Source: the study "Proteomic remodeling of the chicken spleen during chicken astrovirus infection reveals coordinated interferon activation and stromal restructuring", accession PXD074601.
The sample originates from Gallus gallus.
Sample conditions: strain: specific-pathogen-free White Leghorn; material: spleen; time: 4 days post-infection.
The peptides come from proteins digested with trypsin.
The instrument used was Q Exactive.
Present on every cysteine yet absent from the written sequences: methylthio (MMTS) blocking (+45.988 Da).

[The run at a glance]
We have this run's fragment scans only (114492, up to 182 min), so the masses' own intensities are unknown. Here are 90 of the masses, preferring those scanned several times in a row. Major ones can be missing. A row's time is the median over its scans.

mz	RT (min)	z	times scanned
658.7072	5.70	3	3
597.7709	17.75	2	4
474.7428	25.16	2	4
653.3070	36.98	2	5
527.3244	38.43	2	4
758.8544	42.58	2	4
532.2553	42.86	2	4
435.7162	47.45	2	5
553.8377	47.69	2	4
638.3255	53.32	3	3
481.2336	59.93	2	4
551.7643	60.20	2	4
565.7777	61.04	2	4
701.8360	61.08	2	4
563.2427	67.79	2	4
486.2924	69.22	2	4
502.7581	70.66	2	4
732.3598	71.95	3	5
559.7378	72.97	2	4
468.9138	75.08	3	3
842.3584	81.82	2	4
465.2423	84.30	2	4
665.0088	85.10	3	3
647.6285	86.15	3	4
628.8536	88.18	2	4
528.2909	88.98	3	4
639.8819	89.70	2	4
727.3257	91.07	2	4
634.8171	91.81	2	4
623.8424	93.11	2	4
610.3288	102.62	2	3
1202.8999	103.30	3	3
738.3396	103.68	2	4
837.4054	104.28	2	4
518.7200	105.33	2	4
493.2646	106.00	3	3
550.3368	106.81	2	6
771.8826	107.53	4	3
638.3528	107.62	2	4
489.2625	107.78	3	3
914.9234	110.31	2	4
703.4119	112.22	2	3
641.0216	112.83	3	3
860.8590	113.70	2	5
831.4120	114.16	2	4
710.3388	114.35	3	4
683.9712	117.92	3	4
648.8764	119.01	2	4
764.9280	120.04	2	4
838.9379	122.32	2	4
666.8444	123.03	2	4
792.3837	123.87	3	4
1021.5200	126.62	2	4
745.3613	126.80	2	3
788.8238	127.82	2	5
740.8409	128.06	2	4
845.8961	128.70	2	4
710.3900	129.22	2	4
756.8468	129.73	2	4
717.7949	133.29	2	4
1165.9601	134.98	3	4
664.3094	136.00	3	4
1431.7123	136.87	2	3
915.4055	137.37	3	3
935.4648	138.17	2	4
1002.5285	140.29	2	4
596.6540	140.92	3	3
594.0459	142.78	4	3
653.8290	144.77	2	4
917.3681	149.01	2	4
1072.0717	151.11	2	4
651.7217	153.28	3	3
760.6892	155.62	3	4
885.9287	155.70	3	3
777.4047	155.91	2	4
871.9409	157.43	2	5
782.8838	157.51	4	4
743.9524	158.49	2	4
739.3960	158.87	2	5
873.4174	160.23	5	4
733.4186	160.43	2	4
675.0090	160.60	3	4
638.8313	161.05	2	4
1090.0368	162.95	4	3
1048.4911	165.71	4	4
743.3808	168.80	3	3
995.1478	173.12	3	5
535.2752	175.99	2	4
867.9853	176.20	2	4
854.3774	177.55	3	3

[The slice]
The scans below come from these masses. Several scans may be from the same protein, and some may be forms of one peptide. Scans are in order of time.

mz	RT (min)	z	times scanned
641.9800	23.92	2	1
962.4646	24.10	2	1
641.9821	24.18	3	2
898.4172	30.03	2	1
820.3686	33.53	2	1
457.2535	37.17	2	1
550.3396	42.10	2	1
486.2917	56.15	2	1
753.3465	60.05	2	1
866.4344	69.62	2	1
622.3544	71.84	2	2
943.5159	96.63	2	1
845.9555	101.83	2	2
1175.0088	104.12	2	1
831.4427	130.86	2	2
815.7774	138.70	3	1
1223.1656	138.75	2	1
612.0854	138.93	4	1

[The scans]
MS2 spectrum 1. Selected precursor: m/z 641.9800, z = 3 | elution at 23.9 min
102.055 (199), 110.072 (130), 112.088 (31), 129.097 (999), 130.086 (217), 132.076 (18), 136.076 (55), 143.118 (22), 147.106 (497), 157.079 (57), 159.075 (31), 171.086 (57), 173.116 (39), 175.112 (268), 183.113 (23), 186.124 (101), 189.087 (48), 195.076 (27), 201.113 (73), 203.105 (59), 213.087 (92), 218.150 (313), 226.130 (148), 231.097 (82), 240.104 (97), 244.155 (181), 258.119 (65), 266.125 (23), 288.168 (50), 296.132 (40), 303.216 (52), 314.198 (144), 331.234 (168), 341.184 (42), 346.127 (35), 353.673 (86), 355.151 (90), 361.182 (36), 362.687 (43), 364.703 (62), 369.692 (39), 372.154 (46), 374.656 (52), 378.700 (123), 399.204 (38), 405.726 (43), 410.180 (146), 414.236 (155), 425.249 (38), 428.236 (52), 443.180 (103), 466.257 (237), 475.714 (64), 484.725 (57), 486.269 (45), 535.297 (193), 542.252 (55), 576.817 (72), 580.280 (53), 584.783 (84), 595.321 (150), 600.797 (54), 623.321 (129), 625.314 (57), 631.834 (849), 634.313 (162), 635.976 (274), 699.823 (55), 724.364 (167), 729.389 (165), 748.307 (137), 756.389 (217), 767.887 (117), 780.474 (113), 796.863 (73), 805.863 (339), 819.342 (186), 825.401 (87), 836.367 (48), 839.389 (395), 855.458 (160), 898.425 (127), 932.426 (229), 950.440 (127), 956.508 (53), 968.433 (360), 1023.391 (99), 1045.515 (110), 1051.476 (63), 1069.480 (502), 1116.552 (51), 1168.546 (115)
Peak annotations: y2 (303.216); y4 (595.321); y5 (724.364); y5^2+ (362.687); y6 (839.389); y7 (968.433); y7^2+ (484.725); y8 (1069.480); y9 (1168.546); y9^2+ (584.783); y11^2+ (699.823); y13^2+ (805.863); y14^3+ (580.280); y15^2+ (898.425); b2 (186.124); b7 (756.389); b7^2+ (378.700); b8 (855.458); b8^2+ (428.236); b9 (956.508); b11^2+ (600.797); y7-18^2+ (475.714); y8-18 (1051.476); y13-18^2+ (796.863); b7-18^2+ (369.692); prec-18^3+ (635.976); internal KPD (341.184); internal DTE (346.127); internal PDTE (443.180); imm(E) (102.055); imm(R-17) (112.088); imm(Y) (136.076)
Sequences that fit:
1. KGKPDTEVTEDEEYKR (prob. 0.99)
Protein: acetyl-CoA C-acetyltransferase (ACAT1, A0A8V0XE68)

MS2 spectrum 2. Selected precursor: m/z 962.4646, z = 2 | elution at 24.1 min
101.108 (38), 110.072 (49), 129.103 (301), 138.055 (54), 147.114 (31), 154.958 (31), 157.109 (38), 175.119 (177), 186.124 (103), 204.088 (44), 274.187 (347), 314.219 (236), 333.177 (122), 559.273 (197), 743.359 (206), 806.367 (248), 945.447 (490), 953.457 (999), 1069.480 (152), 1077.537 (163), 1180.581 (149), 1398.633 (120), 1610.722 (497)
Peak annotations: y1 (175.119); y8 (1069.480); y11 (1398.633); y13 (1610.722); b2 (186.124); b3 (314.219); y1-18 (157.109); a1 (101.108); prec-18^2+ (953.457)
Sequences that fit:
1. KGKPDTEVTEDEEYKR (prob. 0.90)
Protein: acetyl-CoA C-acetyltransferase (ACAT1, A0A8V0XE68)

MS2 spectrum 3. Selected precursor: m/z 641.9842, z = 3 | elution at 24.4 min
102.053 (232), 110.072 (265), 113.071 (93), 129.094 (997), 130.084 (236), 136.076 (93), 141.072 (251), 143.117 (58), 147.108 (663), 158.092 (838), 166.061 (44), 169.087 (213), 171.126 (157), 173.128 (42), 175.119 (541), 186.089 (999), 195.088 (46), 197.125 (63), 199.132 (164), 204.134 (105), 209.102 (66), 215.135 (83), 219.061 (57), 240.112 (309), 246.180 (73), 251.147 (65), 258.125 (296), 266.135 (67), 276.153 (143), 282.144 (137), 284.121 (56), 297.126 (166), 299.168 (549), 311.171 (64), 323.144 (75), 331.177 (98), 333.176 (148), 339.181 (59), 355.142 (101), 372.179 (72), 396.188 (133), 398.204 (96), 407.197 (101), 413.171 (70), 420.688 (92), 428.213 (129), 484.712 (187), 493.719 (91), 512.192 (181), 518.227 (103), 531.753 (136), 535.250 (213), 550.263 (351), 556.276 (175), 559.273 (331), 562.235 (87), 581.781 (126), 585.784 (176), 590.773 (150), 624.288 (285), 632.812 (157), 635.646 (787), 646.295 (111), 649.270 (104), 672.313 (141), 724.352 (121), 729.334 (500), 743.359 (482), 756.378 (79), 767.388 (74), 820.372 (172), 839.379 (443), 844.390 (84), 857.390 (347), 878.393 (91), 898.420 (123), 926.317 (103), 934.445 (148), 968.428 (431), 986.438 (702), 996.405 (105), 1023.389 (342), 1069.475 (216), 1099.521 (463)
The same precursor as scan 1. Shared peaks include that scan's b7, y5, y6, y7, y8 and y15^2+.
Peak annotations: y1 (175.119); y5 (724.352); y6 (839.379); y7 (968.428); y7^2+ (484.712); y8 (1069.475); y8^2+ (535.250); y15^2+ (898.420); b7 (756.378); y1-17 (158.092); imm(E) (102.053); imm(Y) (136.076)
Sequences that fit:
1. KGKPDTEVTEDEEYKR (prob. 0.90)
Protein: acetyl-CoA C-acetyltransferase (ACAT1, A0A8V0XE68)
Likely co-fragmented peptide: NALEQGHQMEK (2+, m/z 642.80): y2 (276.153); b3 (299.168); y3 (407.197); b4 (428.213); y5 (672.313); y6 (729.334); y7 (857.390); y8 (986.438); y9 (1099.521)

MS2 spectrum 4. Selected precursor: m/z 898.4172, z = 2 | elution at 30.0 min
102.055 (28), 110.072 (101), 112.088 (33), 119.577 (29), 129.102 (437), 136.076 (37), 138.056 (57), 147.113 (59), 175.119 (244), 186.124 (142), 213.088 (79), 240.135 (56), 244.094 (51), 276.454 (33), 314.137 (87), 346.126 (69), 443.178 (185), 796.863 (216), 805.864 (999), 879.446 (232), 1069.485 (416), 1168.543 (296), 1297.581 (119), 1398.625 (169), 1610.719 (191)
Relative to scan 2, the neutral mass is about 128.09 Da lighter. The peaks in common include that scan's y1, y8, y11 and y13. Shifted by that mass: scan 2's b3 to 186.124 (b2 here).
Peak annotations: y1 (175.119); y8 (1069.485); y9 (1168.543); y10 (1297.581); y11 (1398.625); y13 (1610.719); y13^2+ (805.864); b2 (186.124); y13-18^2+ (796.863); internal PD (213.088); internal PDT (314.137); internal DTE (346.126); internal PDTE (443.178); imm(E) (102.055); imm(R-17) (112.088); imm(Y) (136.076)
Sequences that fit:
1. GKPDTEVTEDEEYKR (prob. 0.90)
Protein: acetyl-CoA C-acetyltransferase (ACAT1, A0A8V0XE68)

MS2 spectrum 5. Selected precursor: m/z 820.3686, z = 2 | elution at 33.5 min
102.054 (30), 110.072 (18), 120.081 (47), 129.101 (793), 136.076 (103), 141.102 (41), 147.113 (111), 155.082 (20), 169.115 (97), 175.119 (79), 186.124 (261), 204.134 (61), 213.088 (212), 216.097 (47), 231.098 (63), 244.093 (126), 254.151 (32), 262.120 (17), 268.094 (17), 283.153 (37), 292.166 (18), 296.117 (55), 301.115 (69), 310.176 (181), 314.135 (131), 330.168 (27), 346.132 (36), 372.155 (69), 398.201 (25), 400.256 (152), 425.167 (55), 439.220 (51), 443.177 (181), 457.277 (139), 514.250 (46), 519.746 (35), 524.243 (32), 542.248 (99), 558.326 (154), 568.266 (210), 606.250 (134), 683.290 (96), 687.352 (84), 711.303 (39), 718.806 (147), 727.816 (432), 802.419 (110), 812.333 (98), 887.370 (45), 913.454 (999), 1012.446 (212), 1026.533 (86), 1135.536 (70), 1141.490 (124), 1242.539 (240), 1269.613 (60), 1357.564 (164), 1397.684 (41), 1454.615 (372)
Compared with scan 4, this peptide measures about 156.10 Da lighter. Shared peaks include that scan's b2. Moved by the same mass, divided by the ion's charge: scan 4's y9 to 1012.446 (y8 here), y10 to 1141.490 (y9 here), y11 to 1242.539 (y10 here), y13 to 1454.615 (y12 here), y13^2+ to 727.816 (y12^2+ here).
Peak annotations: y1 (147.113); y2 (310.176); y3 (439.220); y4 (568.266); y5 (683.290); y6 (812.333); y8 (1012.446); y9 (1141.490); y10 (1242.539); y11 (1357.564); y12 (1454.615); y12^2+ (727.816); b2 (186.124); b4 (398.201); y1-18 (129.101); y2-18 (292.166); y12-18^2+ (718.806); internal PDT (314.135); internal TEV (330.168); internal PDTE (443.177); internal PDTEV (542.248); imm(E) (102.054); imm(Y) (136.076)
Sequences that fit:
1. GKPDTEVTEDEEYK (prob. 0.99)
Protein: acetyl-CoA C-acetyltransferase (ACAT1, A0A8V0XE68)

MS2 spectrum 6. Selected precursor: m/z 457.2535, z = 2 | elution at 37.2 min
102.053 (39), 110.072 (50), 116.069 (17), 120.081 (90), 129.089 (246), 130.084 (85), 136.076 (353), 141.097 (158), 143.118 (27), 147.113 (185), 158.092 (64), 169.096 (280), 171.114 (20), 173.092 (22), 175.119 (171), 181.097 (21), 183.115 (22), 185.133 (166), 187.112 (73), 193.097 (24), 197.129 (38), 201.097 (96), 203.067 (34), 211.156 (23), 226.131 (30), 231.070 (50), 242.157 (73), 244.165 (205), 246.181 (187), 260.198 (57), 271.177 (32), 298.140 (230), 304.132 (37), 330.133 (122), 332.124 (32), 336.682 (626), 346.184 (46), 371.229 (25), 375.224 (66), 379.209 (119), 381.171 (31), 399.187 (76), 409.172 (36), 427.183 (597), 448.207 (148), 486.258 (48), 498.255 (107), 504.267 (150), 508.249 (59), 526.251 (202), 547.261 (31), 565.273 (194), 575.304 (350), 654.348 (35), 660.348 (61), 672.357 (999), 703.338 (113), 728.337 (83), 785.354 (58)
Peak annotations: y1 (147.113); y2 (246.181); y3 (375.224); y4 (504.267); y5 (575.304); y6 (672.357); y6^2+ (336.682); y1-17 (130.084); y4-18 (486.258); y6-18 (654.348); internal PAE (298.140); internal AEE (330.133); internal PAEE (427.183); internal PAEEV (526.251)
Sequences that fit:
1. AGIPAEEVK (prob. 0.99)
Protein: acetyl-CoA C-acetyltransferase (ACAT1, A0A8V0XE68)
Likely co-fragmented peptide: QGYGEGFR (2+, m/z 457.21): y1 (175.119); y3 (379.209); y4 (508.249); y5 (565.273); y6 (728.337); y7 (785.354)

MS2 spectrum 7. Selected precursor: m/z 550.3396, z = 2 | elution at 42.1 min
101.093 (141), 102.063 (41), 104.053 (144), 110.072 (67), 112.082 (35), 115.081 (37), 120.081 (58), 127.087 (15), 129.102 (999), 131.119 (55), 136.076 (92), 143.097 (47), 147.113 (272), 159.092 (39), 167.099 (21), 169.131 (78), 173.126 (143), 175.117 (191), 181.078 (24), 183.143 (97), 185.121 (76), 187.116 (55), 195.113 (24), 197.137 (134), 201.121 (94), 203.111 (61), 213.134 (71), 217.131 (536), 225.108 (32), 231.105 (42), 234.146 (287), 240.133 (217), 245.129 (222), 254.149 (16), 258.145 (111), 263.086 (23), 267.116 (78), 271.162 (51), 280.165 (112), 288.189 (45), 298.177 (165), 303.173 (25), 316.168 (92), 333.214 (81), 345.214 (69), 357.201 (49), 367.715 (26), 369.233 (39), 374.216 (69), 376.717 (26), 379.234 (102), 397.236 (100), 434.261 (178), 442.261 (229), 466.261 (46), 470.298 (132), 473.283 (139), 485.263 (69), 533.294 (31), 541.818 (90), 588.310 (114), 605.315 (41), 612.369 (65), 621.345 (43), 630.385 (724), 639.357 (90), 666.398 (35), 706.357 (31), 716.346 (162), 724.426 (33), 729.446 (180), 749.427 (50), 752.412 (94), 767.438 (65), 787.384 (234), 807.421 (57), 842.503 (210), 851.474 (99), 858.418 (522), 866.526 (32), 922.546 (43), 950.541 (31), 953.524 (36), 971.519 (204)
Peak annotations: y1 (147.113); y2 (234.146); y3 (333.214); y4 (434.261); y6 (630.385); y7 (729.446); b2 (258.145); b4 (470.298); y1-18 (129.102); y6-18 (612.369); b2-18 (240.133); internal PVT-18 (280.165); internal PVT (298.177)
Sequences that fit:
1. KEIVPVTVSK (prob. 0.99)
Protein: acetyl-CoA C-acetyltransferase (ACAT1, A0A8V0XE68)

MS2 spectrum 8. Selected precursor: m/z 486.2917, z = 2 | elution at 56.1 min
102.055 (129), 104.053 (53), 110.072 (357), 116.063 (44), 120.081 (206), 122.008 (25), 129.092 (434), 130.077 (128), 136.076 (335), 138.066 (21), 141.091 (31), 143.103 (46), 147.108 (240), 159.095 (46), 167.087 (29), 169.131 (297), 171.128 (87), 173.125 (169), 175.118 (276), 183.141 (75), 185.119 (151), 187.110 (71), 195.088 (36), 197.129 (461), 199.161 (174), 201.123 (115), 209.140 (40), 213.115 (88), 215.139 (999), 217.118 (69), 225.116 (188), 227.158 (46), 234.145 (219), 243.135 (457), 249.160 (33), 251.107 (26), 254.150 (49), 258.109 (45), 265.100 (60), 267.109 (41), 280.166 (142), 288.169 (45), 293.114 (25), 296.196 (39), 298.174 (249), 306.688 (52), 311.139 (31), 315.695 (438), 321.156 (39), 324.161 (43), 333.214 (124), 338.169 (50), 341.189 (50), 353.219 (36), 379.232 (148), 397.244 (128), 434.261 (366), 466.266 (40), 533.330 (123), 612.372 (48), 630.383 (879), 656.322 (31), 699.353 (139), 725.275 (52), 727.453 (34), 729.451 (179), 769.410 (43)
Compared with scan 7, the neutral mass is about 128.10 Da lighter. Recurring here: that scan's y2, y3, y4, y6 and y7.
Peak annotations: y2 (234.145); y3 (333.214); y4 (434.261); y5 (533.330); y6 (630.383); y6^2+ (315.695); y7 (729.451); b2 (243.135); y2-17 (217.118); y6-18 (612.372); y6-18^2+ (306.688); a1 (102.055); a2 (215.139); internal VP (197.129); internal VT (201.123); internal PVT-18 (280.166); internal VPV (296.196); internal PVT (298.174); internal VPVT (397.244)
Sequences that fit:
1. EIVPVTVSK (prob. 0.99)
Protein: acetyl-CoA C-acetyltransferase (ACAT1, A0A8V0XE68)

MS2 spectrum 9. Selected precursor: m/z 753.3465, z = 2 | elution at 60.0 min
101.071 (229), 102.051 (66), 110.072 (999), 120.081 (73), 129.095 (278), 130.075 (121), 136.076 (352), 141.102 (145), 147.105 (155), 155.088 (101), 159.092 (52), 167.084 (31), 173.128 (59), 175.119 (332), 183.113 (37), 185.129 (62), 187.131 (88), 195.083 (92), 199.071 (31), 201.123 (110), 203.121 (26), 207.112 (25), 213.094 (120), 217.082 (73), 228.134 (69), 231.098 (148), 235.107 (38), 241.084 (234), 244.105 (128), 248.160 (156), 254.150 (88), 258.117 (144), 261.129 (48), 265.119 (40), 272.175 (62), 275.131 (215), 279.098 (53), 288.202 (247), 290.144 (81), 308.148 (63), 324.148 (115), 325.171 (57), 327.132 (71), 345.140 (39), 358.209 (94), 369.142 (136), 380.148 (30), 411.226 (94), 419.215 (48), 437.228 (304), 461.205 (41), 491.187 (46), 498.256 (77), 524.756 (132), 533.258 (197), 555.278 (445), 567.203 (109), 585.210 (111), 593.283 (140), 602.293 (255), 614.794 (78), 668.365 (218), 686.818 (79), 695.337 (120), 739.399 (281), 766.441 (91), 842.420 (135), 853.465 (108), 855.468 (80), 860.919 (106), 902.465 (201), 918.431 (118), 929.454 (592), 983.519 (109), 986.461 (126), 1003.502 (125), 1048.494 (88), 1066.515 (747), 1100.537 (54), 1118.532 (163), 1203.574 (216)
Peak annotations: y2 (248.160); y3 (411.226); y4 (498.256); y5 (555.278); y6 (668.365); y7 (739.399); y8 (902.465); y9 (1003.502); y10 (1118.532); y10-18 (1100.537); y11-18^2+ (614.794); b2-18 (241.084); b3-18 (369.142); b5-18 (585.210); a2 (231.098); internal QDT-18 (327.132); internal QDT (345.140); internal DTY (380.148); imm(Q) (101.071); imm(Y) (136.076)
Sequences that fit:
1. EEQDTYAIGSYTK via the M+1 peak (prob. 0.99)
Protein: acetyl-CoA C-acetyltransferase (ACAT1, A0A8V0XE68)

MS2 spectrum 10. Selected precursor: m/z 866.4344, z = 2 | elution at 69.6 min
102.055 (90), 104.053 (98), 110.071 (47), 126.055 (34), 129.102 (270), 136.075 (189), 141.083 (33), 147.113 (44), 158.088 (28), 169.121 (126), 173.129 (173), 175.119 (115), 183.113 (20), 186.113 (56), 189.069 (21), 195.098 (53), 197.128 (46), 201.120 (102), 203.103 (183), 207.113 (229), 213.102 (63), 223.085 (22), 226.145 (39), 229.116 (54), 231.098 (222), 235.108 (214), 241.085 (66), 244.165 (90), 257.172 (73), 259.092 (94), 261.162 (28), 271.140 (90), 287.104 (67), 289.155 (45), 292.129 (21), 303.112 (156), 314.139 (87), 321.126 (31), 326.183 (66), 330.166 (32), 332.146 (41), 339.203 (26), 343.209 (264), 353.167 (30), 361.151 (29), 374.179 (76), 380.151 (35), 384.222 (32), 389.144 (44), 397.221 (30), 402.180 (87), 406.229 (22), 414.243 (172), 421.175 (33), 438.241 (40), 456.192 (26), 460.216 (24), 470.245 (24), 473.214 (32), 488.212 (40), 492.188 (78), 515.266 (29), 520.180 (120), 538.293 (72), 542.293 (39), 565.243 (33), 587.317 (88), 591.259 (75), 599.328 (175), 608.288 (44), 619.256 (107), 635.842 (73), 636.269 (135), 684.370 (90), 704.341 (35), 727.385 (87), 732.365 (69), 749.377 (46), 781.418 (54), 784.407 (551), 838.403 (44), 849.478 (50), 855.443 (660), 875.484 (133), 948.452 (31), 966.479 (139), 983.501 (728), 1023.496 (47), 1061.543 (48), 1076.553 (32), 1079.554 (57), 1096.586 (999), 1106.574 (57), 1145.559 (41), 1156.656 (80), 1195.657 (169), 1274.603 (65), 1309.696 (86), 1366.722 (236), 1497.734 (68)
Peak annotations: y1 (175.119); y3 (343.209); y4 (414.243); y6 (599.328); y7 (727.385); y8 (784.407); y9 (855.443); y10 (983.501); y11 (1096.586); y12 (1195.657); y13 (1309.696); y14 (1366.722); b2 (235.108); b9 (948.452); y3-17 (326.183); y4-17 (397.221); y10-17 (966.479); y11-17 (1079.554); b6-17 (619.256); a2 (207.113); internal MG (189.069); internal GNV (271.140); internal MGN (303.112); internal GNVL (384.222); internal MGNV (402.180); imm(M) (104.053); imm(Y) (136.075)
Sequences that fit:
1. AYMGNVLQAGQGQAPAR (prob. 0.99)
Protein: acetyl-CoA C-acetyltransferase (ACAT1, A0A8V0XE68)

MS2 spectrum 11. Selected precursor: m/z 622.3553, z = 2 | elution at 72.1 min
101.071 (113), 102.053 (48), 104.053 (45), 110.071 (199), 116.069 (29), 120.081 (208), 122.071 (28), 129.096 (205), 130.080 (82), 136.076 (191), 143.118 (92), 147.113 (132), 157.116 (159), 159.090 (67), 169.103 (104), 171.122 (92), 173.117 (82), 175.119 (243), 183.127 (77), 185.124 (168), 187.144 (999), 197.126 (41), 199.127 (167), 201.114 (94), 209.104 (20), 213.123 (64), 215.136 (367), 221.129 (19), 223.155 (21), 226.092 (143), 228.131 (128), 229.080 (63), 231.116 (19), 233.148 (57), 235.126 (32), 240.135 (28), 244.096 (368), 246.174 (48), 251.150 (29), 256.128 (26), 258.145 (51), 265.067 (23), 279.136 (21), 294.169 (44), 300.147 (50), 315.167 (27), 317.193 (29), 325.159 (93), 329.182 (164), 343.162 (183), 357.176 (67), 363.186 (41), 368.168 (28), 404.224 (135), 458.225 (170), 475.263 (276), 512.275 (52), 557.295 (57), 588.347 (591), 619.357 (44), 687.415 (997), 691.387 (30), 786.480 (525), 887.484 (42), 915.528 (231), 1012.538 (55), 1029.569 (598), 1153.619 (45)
Peak annotations: y1 (175.119); y3 (317.193); y4 (404.224); y5 (475.263); y6 (588.347); y7 (687.415); y8 (786.480); y9 (915.528); y10 (1029.569); b2 (215.136); b3 (329.182); b4 (458.225); b5 (557.295); y10-17 (1012.538); b2-18 (197.126); a2 (187.144); internal NEV (343.162); internal LNE (357.176)
Sequences that fit:
1. TLNEVVIASAAR (prob. 0.99)
Protein: acetyl-CoA C-acetyltransferase (ACAT1, A0A8V0XE68)

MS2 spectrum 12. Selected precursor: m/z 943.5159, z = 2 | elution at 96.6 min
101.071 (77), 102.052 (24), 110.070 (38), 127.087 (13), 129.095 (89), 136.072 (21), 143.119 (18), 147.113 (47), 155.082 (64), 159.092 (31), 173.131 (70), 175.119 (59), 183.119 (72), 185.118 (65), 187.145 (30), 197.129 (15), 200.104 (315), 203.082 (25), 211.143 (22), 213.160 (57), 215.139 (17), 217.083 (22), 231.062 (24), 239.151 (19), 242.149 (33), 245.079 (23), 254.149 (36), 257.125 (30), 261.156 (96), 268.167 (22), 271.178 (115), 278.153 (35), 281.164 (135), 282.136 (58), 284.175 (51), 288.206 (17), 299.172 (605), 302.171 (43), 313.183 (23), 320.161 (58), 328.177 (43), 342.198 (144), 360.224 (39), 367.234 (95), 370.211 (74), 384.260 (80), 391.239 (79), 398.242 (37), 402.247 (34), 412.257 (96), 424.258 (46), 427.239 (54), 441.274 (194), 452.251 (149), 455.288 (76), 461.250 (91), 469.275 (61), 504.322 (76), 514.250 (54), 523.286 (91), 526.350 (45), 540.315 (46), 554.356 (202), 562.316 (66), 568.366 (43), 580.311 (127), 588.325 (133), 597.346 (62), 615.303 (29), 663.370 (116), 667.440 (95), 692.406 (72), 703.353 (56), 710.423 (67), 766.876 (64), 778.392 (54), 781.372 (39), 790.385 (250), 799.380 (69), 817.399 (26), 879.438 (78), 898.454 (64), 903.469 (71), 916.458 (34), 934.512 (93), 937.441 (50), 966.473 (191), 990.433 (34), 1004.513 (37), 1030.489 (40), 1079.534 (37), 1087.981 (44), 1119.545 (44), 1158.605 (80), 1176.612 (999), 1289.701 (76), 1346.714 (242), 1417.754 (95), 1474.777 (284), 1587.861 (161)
Peak annotations: y1 (147.113); y2 (261.156); y3 (360.224); y5 (562.316); y6 (663.370); y7 (778.392); y8 (879.438); y9 (966.473); y11 (1176.612); y12 (1289.701); y13 (1346.714); y14 (1417.754); y15 (1474.777); y16 (1587.861); b2 (200.104); b3 (299.172); b4 (412.257); b5 (469.275); b6 (540.315); b8 (710.423); y11-18 (1158.605); b3-18 (281.164); b5-17 (452.251); b6-17 (523.286); b7-17 (580.311); b8-18 (692.406); a1 (101.071); a3 (271.178); a4 (384.260); prec-18^2+ (934.512); internal LP (211.143); internal VL (213.160); internal TD (217.083); internal LGA (242.149); internal GLP (268.167); internal IST (302.171); internal PISTD (514.250); internal PISTDT (615.303)
Sequences that fit:
1. QAVLGAGLPISTDTTTVNK (prob. 0.99)
Protein: acetyl-CoA C-acetyltransferase (ACAT1, A0A8V0XE68)

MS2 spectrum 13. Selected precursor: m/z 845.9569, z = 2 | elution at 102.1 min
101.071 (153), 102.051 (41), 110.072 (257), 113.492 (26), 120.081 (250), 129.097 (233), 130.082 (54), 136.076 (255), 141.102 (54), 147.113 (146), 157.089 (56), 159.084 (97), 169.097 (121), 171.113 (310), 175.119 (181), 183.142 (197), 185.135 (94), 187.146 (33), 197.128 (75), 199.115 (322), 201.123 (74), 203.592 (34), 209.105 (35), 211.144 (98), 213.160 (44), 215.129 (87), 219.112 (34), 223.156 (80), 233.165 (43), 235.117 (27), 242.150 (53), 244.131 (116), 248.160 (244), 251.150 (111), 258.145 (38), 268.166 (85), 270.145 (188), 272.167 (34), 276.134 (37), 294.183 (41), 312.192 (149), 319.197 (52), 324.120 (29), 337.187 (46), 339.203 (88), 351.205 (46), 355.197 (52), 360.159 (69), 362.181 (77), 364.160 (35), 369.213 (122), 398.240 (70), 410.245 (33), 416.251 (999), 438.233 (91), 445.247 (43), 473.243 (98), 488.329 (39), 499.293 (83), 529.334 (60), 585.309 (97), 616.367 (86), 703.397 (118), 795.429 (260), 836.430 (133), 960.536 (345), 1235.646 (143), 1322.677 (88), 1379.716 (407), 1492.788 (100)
Peak annotations: y1 (147.113); y2 (248.160); y3 (319.197); y4 (416.251); y5 (529.334); y6 (616.367); y7 (703.397); y10 (960.536); y14 (1379.716); y15 (1492.788); y16^2+ (795.429); b3 (312.192); b4 (369.213); y4-18 (398.240); b3-18 (294.183); b4-18 (351.205); b5-18 (438.233); b6-18 (585.309); a2 (171.113); internal PA-28 (141.102); internal PA (169.097); internal SL (201.123); internal PI (211.144); internal IGS (258.145); internal PIG (268.166); internal PAT (270.145); internal FQ (276.134); internal PIGS (355.197); imm(Q) (101.071); imm(F) (120.081)
Sequences that fit:
1. TPIGSFQGSLSSLPATK (prob. 0.99)
Protein: acetyl-CoA C-acetyltransferase (ACAT1, A0A8V0XE68)

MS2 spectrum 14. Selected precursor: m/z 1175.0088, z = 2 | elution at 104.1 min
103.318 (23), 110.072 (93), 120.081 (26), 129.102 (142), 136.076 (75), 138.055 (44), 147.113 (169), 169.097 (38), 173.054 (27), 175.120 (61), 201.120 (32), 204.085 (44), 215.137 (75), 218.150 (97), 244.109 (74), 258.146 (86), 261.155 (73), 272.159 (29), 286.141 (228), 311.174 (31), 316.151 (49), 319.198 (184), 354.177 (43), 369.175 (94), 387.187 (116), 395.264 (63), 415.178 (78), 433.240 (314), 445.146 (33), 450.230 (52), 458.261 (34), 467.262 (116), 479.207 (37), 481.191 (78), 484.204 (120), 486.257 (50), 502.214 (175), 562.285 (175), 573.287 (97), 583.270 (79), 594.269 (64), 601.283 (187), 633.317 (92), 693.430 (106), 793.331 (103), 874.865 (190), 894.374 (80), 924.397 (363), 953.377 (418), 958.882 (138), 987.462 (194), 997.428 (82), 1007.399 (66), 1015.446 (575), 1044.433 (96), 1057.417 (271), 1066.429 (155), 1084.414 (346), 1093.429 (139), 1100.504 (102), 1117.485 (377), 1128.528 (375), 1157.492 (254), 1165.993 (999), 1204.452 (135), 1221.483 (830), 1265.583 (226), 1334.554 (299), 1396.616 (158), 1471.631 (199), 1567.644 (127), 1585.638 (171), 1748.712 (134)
Peak annotations: y1 (147.113); y2 (218.150); y3 (319.198); y4 (433.240); y5 (562.285); y6 (633.317); y9 (953.377); y10 (1084.414); y11 (1221.483); y12 (1334.554); y13 (1471.631); y14 (1585.638); y14^2+ (793.331); y15 (1748.712); y15^2+ (874.865); y16^2+ (924.397); y20^2+ (1117.485); b2 (173.054); b3 (286.141); b4 (387.187); b5 (502.214); b6 (601.283); b9 (1015.446); b10 (1128.528); b11 (1265.583); b12 (1396.616); b16^2+ (894.374); b17^2+ (958.882); b19^2+ (1066.429); y1-18 (129.102); y2-17 (201.120); y11-17 (1204.452); y14-18 (1567.644); b4-18 (369.175); b5-18 (484.204); b6-18 (583.270); b9-18 (997.428); b18-17^2+ (1007.399); b19-18^2+ (1057.417); b20-17^2+ (1093.429); a3 (258.146); a6 (573.287); prec-18^2+ (1165.993); internal LT (215.137); internal GLT (272.159); internal TDV (316.151); imm(H) (110.072); imm(Y) (136.076)
Sequences that fit:
1. DGLTDVYNHIHMGNCAENTAK (prob. 0.99)
Protein: acetyl-CoA C-acetyltransferase (ACAT1, A0A8V0XE68)

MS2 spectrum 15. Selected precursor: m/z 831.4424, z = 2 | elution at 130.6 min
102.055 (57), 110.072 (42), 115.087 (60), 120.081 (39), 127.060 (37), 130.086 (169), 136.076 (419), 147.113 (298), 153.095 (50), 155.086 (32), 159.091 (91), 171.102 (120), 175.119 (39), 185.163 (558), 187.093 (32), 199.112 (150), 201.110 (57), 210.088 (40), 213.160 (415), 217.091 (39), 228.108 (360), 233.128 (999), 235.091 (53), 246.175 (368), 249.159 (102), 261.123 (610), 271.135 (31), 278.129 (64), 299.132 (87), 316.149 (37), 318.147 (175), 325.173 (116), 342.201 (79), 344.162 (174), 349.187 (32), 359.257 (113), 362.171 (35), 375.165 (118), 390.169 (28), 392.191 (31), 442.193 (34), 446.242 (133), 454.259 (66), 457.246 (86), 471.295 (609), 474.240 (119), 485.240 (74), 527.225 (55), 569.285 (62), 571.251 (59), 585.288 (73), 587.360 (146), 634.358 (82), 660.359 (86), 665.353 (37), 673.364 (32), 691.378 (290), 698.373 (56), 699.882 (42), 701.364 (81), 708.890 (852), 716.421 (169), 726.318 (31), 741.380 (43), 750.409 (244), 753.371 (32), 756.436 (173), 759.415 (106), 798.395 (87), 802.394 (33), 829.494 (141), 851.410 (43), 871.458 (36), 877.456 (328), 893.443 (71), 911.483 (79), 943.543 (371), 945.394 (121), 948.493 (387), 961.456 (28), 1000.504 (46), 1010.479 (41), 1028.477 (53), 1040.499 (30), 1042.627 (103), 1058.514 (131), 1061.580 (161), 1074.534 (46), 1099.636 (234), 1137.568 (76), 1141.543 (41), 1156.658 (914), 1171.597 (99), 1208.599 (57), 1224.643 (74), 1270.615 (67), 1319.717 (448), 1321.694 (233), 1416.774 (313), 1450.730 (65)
Peak annotations: y1 (147.113); y6 (716.421); y7 (829.494); y8 (943.543); y10 (1099.636); y11 (1156.658); y12 (1319.717); y12^2+ (660.359); y13 (1416.774); y13^2+ (708.890); y14^2+ (759.415); y1-17 (130.086); y13-18^2+ (699.882); y14-18^2+ (750.409); internal PYG (318.147); internal TPY-18 (344.162); internal TPY (362.171); internal PYGG (375.165); imm(E) (102.055); imm(Y) (136.076)
Sequences that fit:
1. GSTPYGGVNLEDLIVK (prob. 0.99)
Protein: acetyl-CoA C-acetyltransferase (ACAT1, A0A8V0XE68)
Likely co-fragmented peptide: IVEPYIAWGYPNLK (2+, m/z 831.95): b2 (213.160); b3 (342.201); y4 (471.295); y5 (634.358); y6 (691.378); y7 (877.456); y8 (948.493); y9 (1061.580); y10 (1224.643); y11 (1321.694); y12 (1450.730)

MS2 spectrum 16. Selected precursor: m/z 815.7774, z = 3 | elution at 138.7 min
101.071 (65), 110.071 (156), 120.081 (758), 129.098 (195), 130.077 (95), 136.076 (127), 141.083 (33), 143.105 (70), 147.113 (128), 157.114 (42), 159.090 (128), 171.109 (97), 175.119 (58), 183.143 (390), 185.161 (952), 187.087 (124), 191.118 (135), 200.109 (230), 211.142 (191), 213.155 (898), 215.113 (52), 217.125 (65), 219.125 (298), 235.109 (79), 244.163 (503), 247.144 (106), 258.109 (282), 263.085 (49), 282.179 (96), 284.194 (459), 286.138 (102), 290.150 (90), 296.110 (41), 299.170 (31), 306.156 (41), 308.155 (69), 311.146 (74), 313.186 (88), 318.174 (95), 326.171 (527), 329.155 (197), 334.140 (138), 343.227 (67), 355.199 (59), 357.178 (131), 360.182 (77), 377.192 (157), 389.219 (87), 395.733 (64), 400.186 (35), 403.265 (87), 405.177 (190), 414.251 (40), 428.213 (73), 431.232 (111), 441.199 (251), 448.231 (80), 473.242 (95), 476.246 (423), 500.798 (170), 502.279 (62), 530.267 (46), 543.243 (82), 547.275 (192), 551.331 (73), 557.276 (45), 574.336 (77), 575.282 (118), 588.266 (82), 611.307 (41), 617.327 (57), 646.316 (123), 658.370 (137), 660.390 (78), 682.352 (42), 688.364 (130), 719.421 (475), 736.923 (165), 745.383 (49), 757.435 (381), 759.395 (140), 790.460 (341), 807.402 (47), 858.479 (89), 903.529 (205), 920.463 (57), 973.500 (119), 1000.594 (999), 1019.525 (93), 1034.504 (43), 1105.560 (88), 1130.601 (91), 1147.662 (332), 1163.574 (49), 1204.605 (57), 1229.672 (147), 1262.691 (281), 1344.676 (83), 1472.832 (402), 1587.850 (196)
Peak annotations: y1 (147.113); y2 (244.163); y5 (551.331); y7 (719.421); y8 (790.460); y8^2+ (395.733); y9 (903.529); y10 (1000.594); y10^2+ (500.798); y11 (1147.662); y11^2+ (574.336); y12 (1262.691); y14 (1472.832); y14^2+ (736.923); y15 (1587.850); b3 (284.194); b6 (617.327); b7 (688.364); b8 (759.395); b9 (858.479); b10 (973.500); a2 (185.161); internal PI (211.142); internal ADA (258.109); internal PIA (282.179); internal AVD (286.138); internal AFA (290.150); internal PAH (306.156); internal DPI (326.171); internal FAD (334.140); internal DAAV (357.178); internal APAH (377.192); internal VAFA (389.219); internal AFAD (405.177); internal DPID (441.199); internal PIDF (473.242); imm(H) (110.071); imm(F) (120.081)
Sequences that fit:
1. IVAFADAAVDPIDFPIAPAHAVPK (prob. 0.99)
Protein: acetyl-CoA C-acetyltransferase (ACAT1, A0A8V0XE68)

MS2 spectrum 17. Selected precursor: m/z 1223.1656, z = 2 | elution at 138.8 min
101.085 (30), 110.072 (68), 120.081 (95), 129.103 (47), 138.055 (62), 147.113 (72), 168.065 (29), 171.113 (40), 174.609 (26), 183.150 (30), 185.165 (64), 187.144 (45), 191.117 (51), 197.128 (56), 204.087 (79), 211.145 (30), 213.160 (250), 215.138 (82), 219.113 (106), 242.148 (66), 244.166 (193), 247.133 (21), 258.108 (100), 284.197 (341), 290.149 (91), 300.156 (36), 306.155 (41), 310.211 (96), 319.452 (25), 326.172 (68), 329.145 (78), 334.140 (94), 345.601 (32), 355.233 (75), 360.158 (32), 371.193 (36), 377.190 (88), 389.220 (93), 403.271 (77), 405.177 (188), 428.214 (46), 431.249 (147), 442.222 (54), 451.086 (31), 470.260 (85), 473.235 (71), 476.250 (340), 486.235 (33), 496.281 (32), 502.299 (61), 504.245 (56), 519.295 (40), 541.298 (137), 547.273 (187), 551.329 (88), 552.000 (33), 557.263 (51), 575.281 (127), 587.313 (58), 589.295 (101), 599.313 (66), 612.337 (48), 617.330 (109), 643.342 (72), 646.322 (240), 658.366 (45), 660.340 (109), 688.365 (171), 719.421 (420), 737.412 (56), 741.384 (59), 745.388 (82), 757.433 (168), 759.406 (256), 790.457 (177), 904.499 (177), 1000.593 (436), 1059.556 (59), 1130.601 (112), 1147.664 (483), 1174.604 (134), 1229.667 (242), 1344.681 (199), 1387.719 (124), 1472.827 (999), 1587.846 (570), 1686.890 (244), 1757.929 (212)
The same neutral mass as scan 16, in a different charge state and at about the same time. Shared peaks include that scan's y2, y5, y7, y8, y10, y11, y14 and y15.
Peak annotations: y1 (147.113); y2 (244.166); y5 (551.329); y7 (719.421); y8 (790.457); y10 (1000.593); y11 (1147.664); y14 (1472.827); y15 (1587.846); b2 (213.160); b3 (284.197); b5 (502.299); b6 (617.330); b7 (688.365); b8 (759.406); y1-18 (129.103); b6-18 (599.313); b8-18 (741.384); a2 (185.165); internal VA (171.113); internal PI-28 (183.150); internal AF-28 (191.117); internal VP (197.128); internal PI (211.145); internal AF (219.113); internal AAV (242.148); internal ADA (258.108); internal AFA (290.149); internal PAH (306.155); internal DPI (326.172); internal ADAA (329.145); internal FAD (334.140); internal DFP (360.158); internal APAH (377.190); internal VAFA (389.220); internal AFAD (405.177); imm(H) (110.072); imm(F) (120.081)
Sequences that fit:
1. IVAFADAAVDPIDFPIAPAHAVPK (prob. 0.98)
Protein: acetyl-CoA C-acetyltransferase (ACAT1, A0A8V0XE68)

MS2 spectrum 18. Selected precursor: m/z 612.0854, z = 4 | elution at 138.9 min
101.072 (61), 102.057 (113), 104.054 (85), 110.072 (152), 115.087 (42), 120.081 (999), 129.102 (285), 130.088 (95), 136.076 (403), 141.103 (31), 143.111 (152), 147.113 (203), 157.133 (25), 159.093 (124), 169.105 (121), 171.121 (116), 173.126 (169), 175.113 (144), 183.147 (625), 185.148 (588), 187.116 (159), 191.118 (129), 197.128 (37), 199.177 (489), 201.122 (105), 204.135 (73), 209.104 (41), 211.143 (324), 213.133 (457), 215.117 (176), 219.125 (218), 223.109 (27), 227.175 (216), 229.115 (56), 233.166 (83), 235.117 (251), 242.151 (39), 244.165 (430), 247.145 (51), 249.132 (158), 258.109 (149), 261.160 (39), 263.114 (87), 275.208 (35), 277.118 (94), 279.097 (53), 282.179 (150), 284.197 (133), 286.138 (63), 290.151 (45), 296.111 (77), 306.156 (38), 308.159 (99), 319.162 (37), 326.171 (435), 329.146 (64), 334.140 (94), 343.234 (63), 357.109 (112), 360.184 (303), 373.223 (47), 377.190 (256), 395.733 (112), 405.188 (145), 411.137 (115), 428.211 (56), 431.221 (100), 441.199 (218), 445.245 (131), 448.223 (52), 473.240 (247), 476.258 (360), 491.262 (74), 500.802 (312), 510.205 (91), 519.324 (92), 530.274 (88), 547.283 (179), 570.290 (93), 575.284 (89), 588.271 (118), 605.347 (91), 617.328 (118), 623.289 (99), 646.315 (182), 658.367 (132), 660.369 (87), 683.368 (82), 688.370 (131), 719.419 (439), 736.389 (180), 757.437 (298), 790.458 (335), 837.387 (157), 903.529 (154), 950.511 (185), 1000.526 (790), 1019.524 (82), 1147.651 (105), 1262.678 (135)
The same neutral mass as scan 16, at another charge and at about the same time. Recurring here: scan 16's y2, y7, y8, y8^2+, y9, y10^2+, y11 and y12.
Peak annotations: y1 (147.113); y2 (244.165); y3 (343.234); y7 (719.419); y8 (790.458); y8^2+ (395.733); y9 (903.529); y10^2+ (500.802); y11 (1147.651); y12 (1262.678); b3 (284.197); b6 (617.328); b7 (688.370); y1-18 (129.102); y1-17 (130.088); y6-17 (605.347); a7 (660.369); internal AAV (242.151); internal ADA (258.109); internal PIA (282.179); internal AVD (286.138); internal AFA (290.151); internal PAH (306.156); internal DPI (326.171); internal ADAA (329.146); internal FAD (334.140); internal APAH (377.190); internal DPID (441.199); internal PIDF (473.240); internal PAHAV (476.258); internal PIDFP (570.290); imm(H) (110.072); imm(F) (120.081)
Sequences that fit:
1. IVAFADAAVDPIDFPIAPAHAVPK (prob. 0.99)
Protein: acetyl-CoA C-acetyltransferase (ACAT1, A0A8V0XE68)

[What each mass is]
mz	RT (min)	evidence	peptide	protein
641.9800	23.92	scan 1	KGKPDTEVTEDEEYKR	ACAT1
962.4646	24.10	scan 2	KGKPDTEVTEDEEYKR	ACAT1
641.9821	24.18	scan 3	KGKPDTEVTEDEEYKR	ACAT1
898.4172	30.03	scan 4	GKPDTEVTEDEEYKR	ACAT1
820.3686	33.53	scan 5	GKPDTEVTEDEEYK	ACAT1
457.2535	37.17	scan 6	AGIPAEEVK	ACAT1
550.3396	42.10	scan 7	KEIVPVTVSK	ACAT1
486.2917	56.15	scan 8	EIVPVTVSK	ACAT1
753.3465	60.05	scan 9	EEQDTYAIGSYTK via the M+1 peak	ACAT1
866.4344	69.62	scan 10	AYMGNVLQAGQGQAPAR	ACAT1
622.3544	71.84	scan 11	TLNEVVIASAAR	ACAT1
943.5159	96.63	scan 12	QAVLGAGLPISTDTTTVNK	ACAT1
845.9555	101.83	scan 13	TPIGSFQGSLSSLPATK	ACAT1
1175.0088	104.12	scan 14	DGLTDVYNHIHMGNCAENTAK	ACAT1
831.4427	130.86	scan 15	GSTPYGGVNLEDLIVK	ACAT1
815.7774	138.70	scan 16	IVAFADAAVDPIDFPIAPAHAVPK	ACAT1
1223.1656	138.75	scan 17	IVAFADAAVDPIDFPIAPAHAVPK	ACAT1
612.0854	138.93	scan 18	IVAFADAAVDPIDFPIAPAHAVPK	ACAT1

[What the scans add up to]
- Scans 1, 2, 3, 4, 5, 6, 7, 8, 9, 10, 11, 12, 13, 14, 15, 16, 17 and 18: 14 peptides of acetyl-CoA C-acetyltransferase (ACAT1, A0A8V0XE68). These scans cover residues 32-60, 73-81, 83-118, 160-196, 203-215, 227-252 and 306-329 of its 421 residues.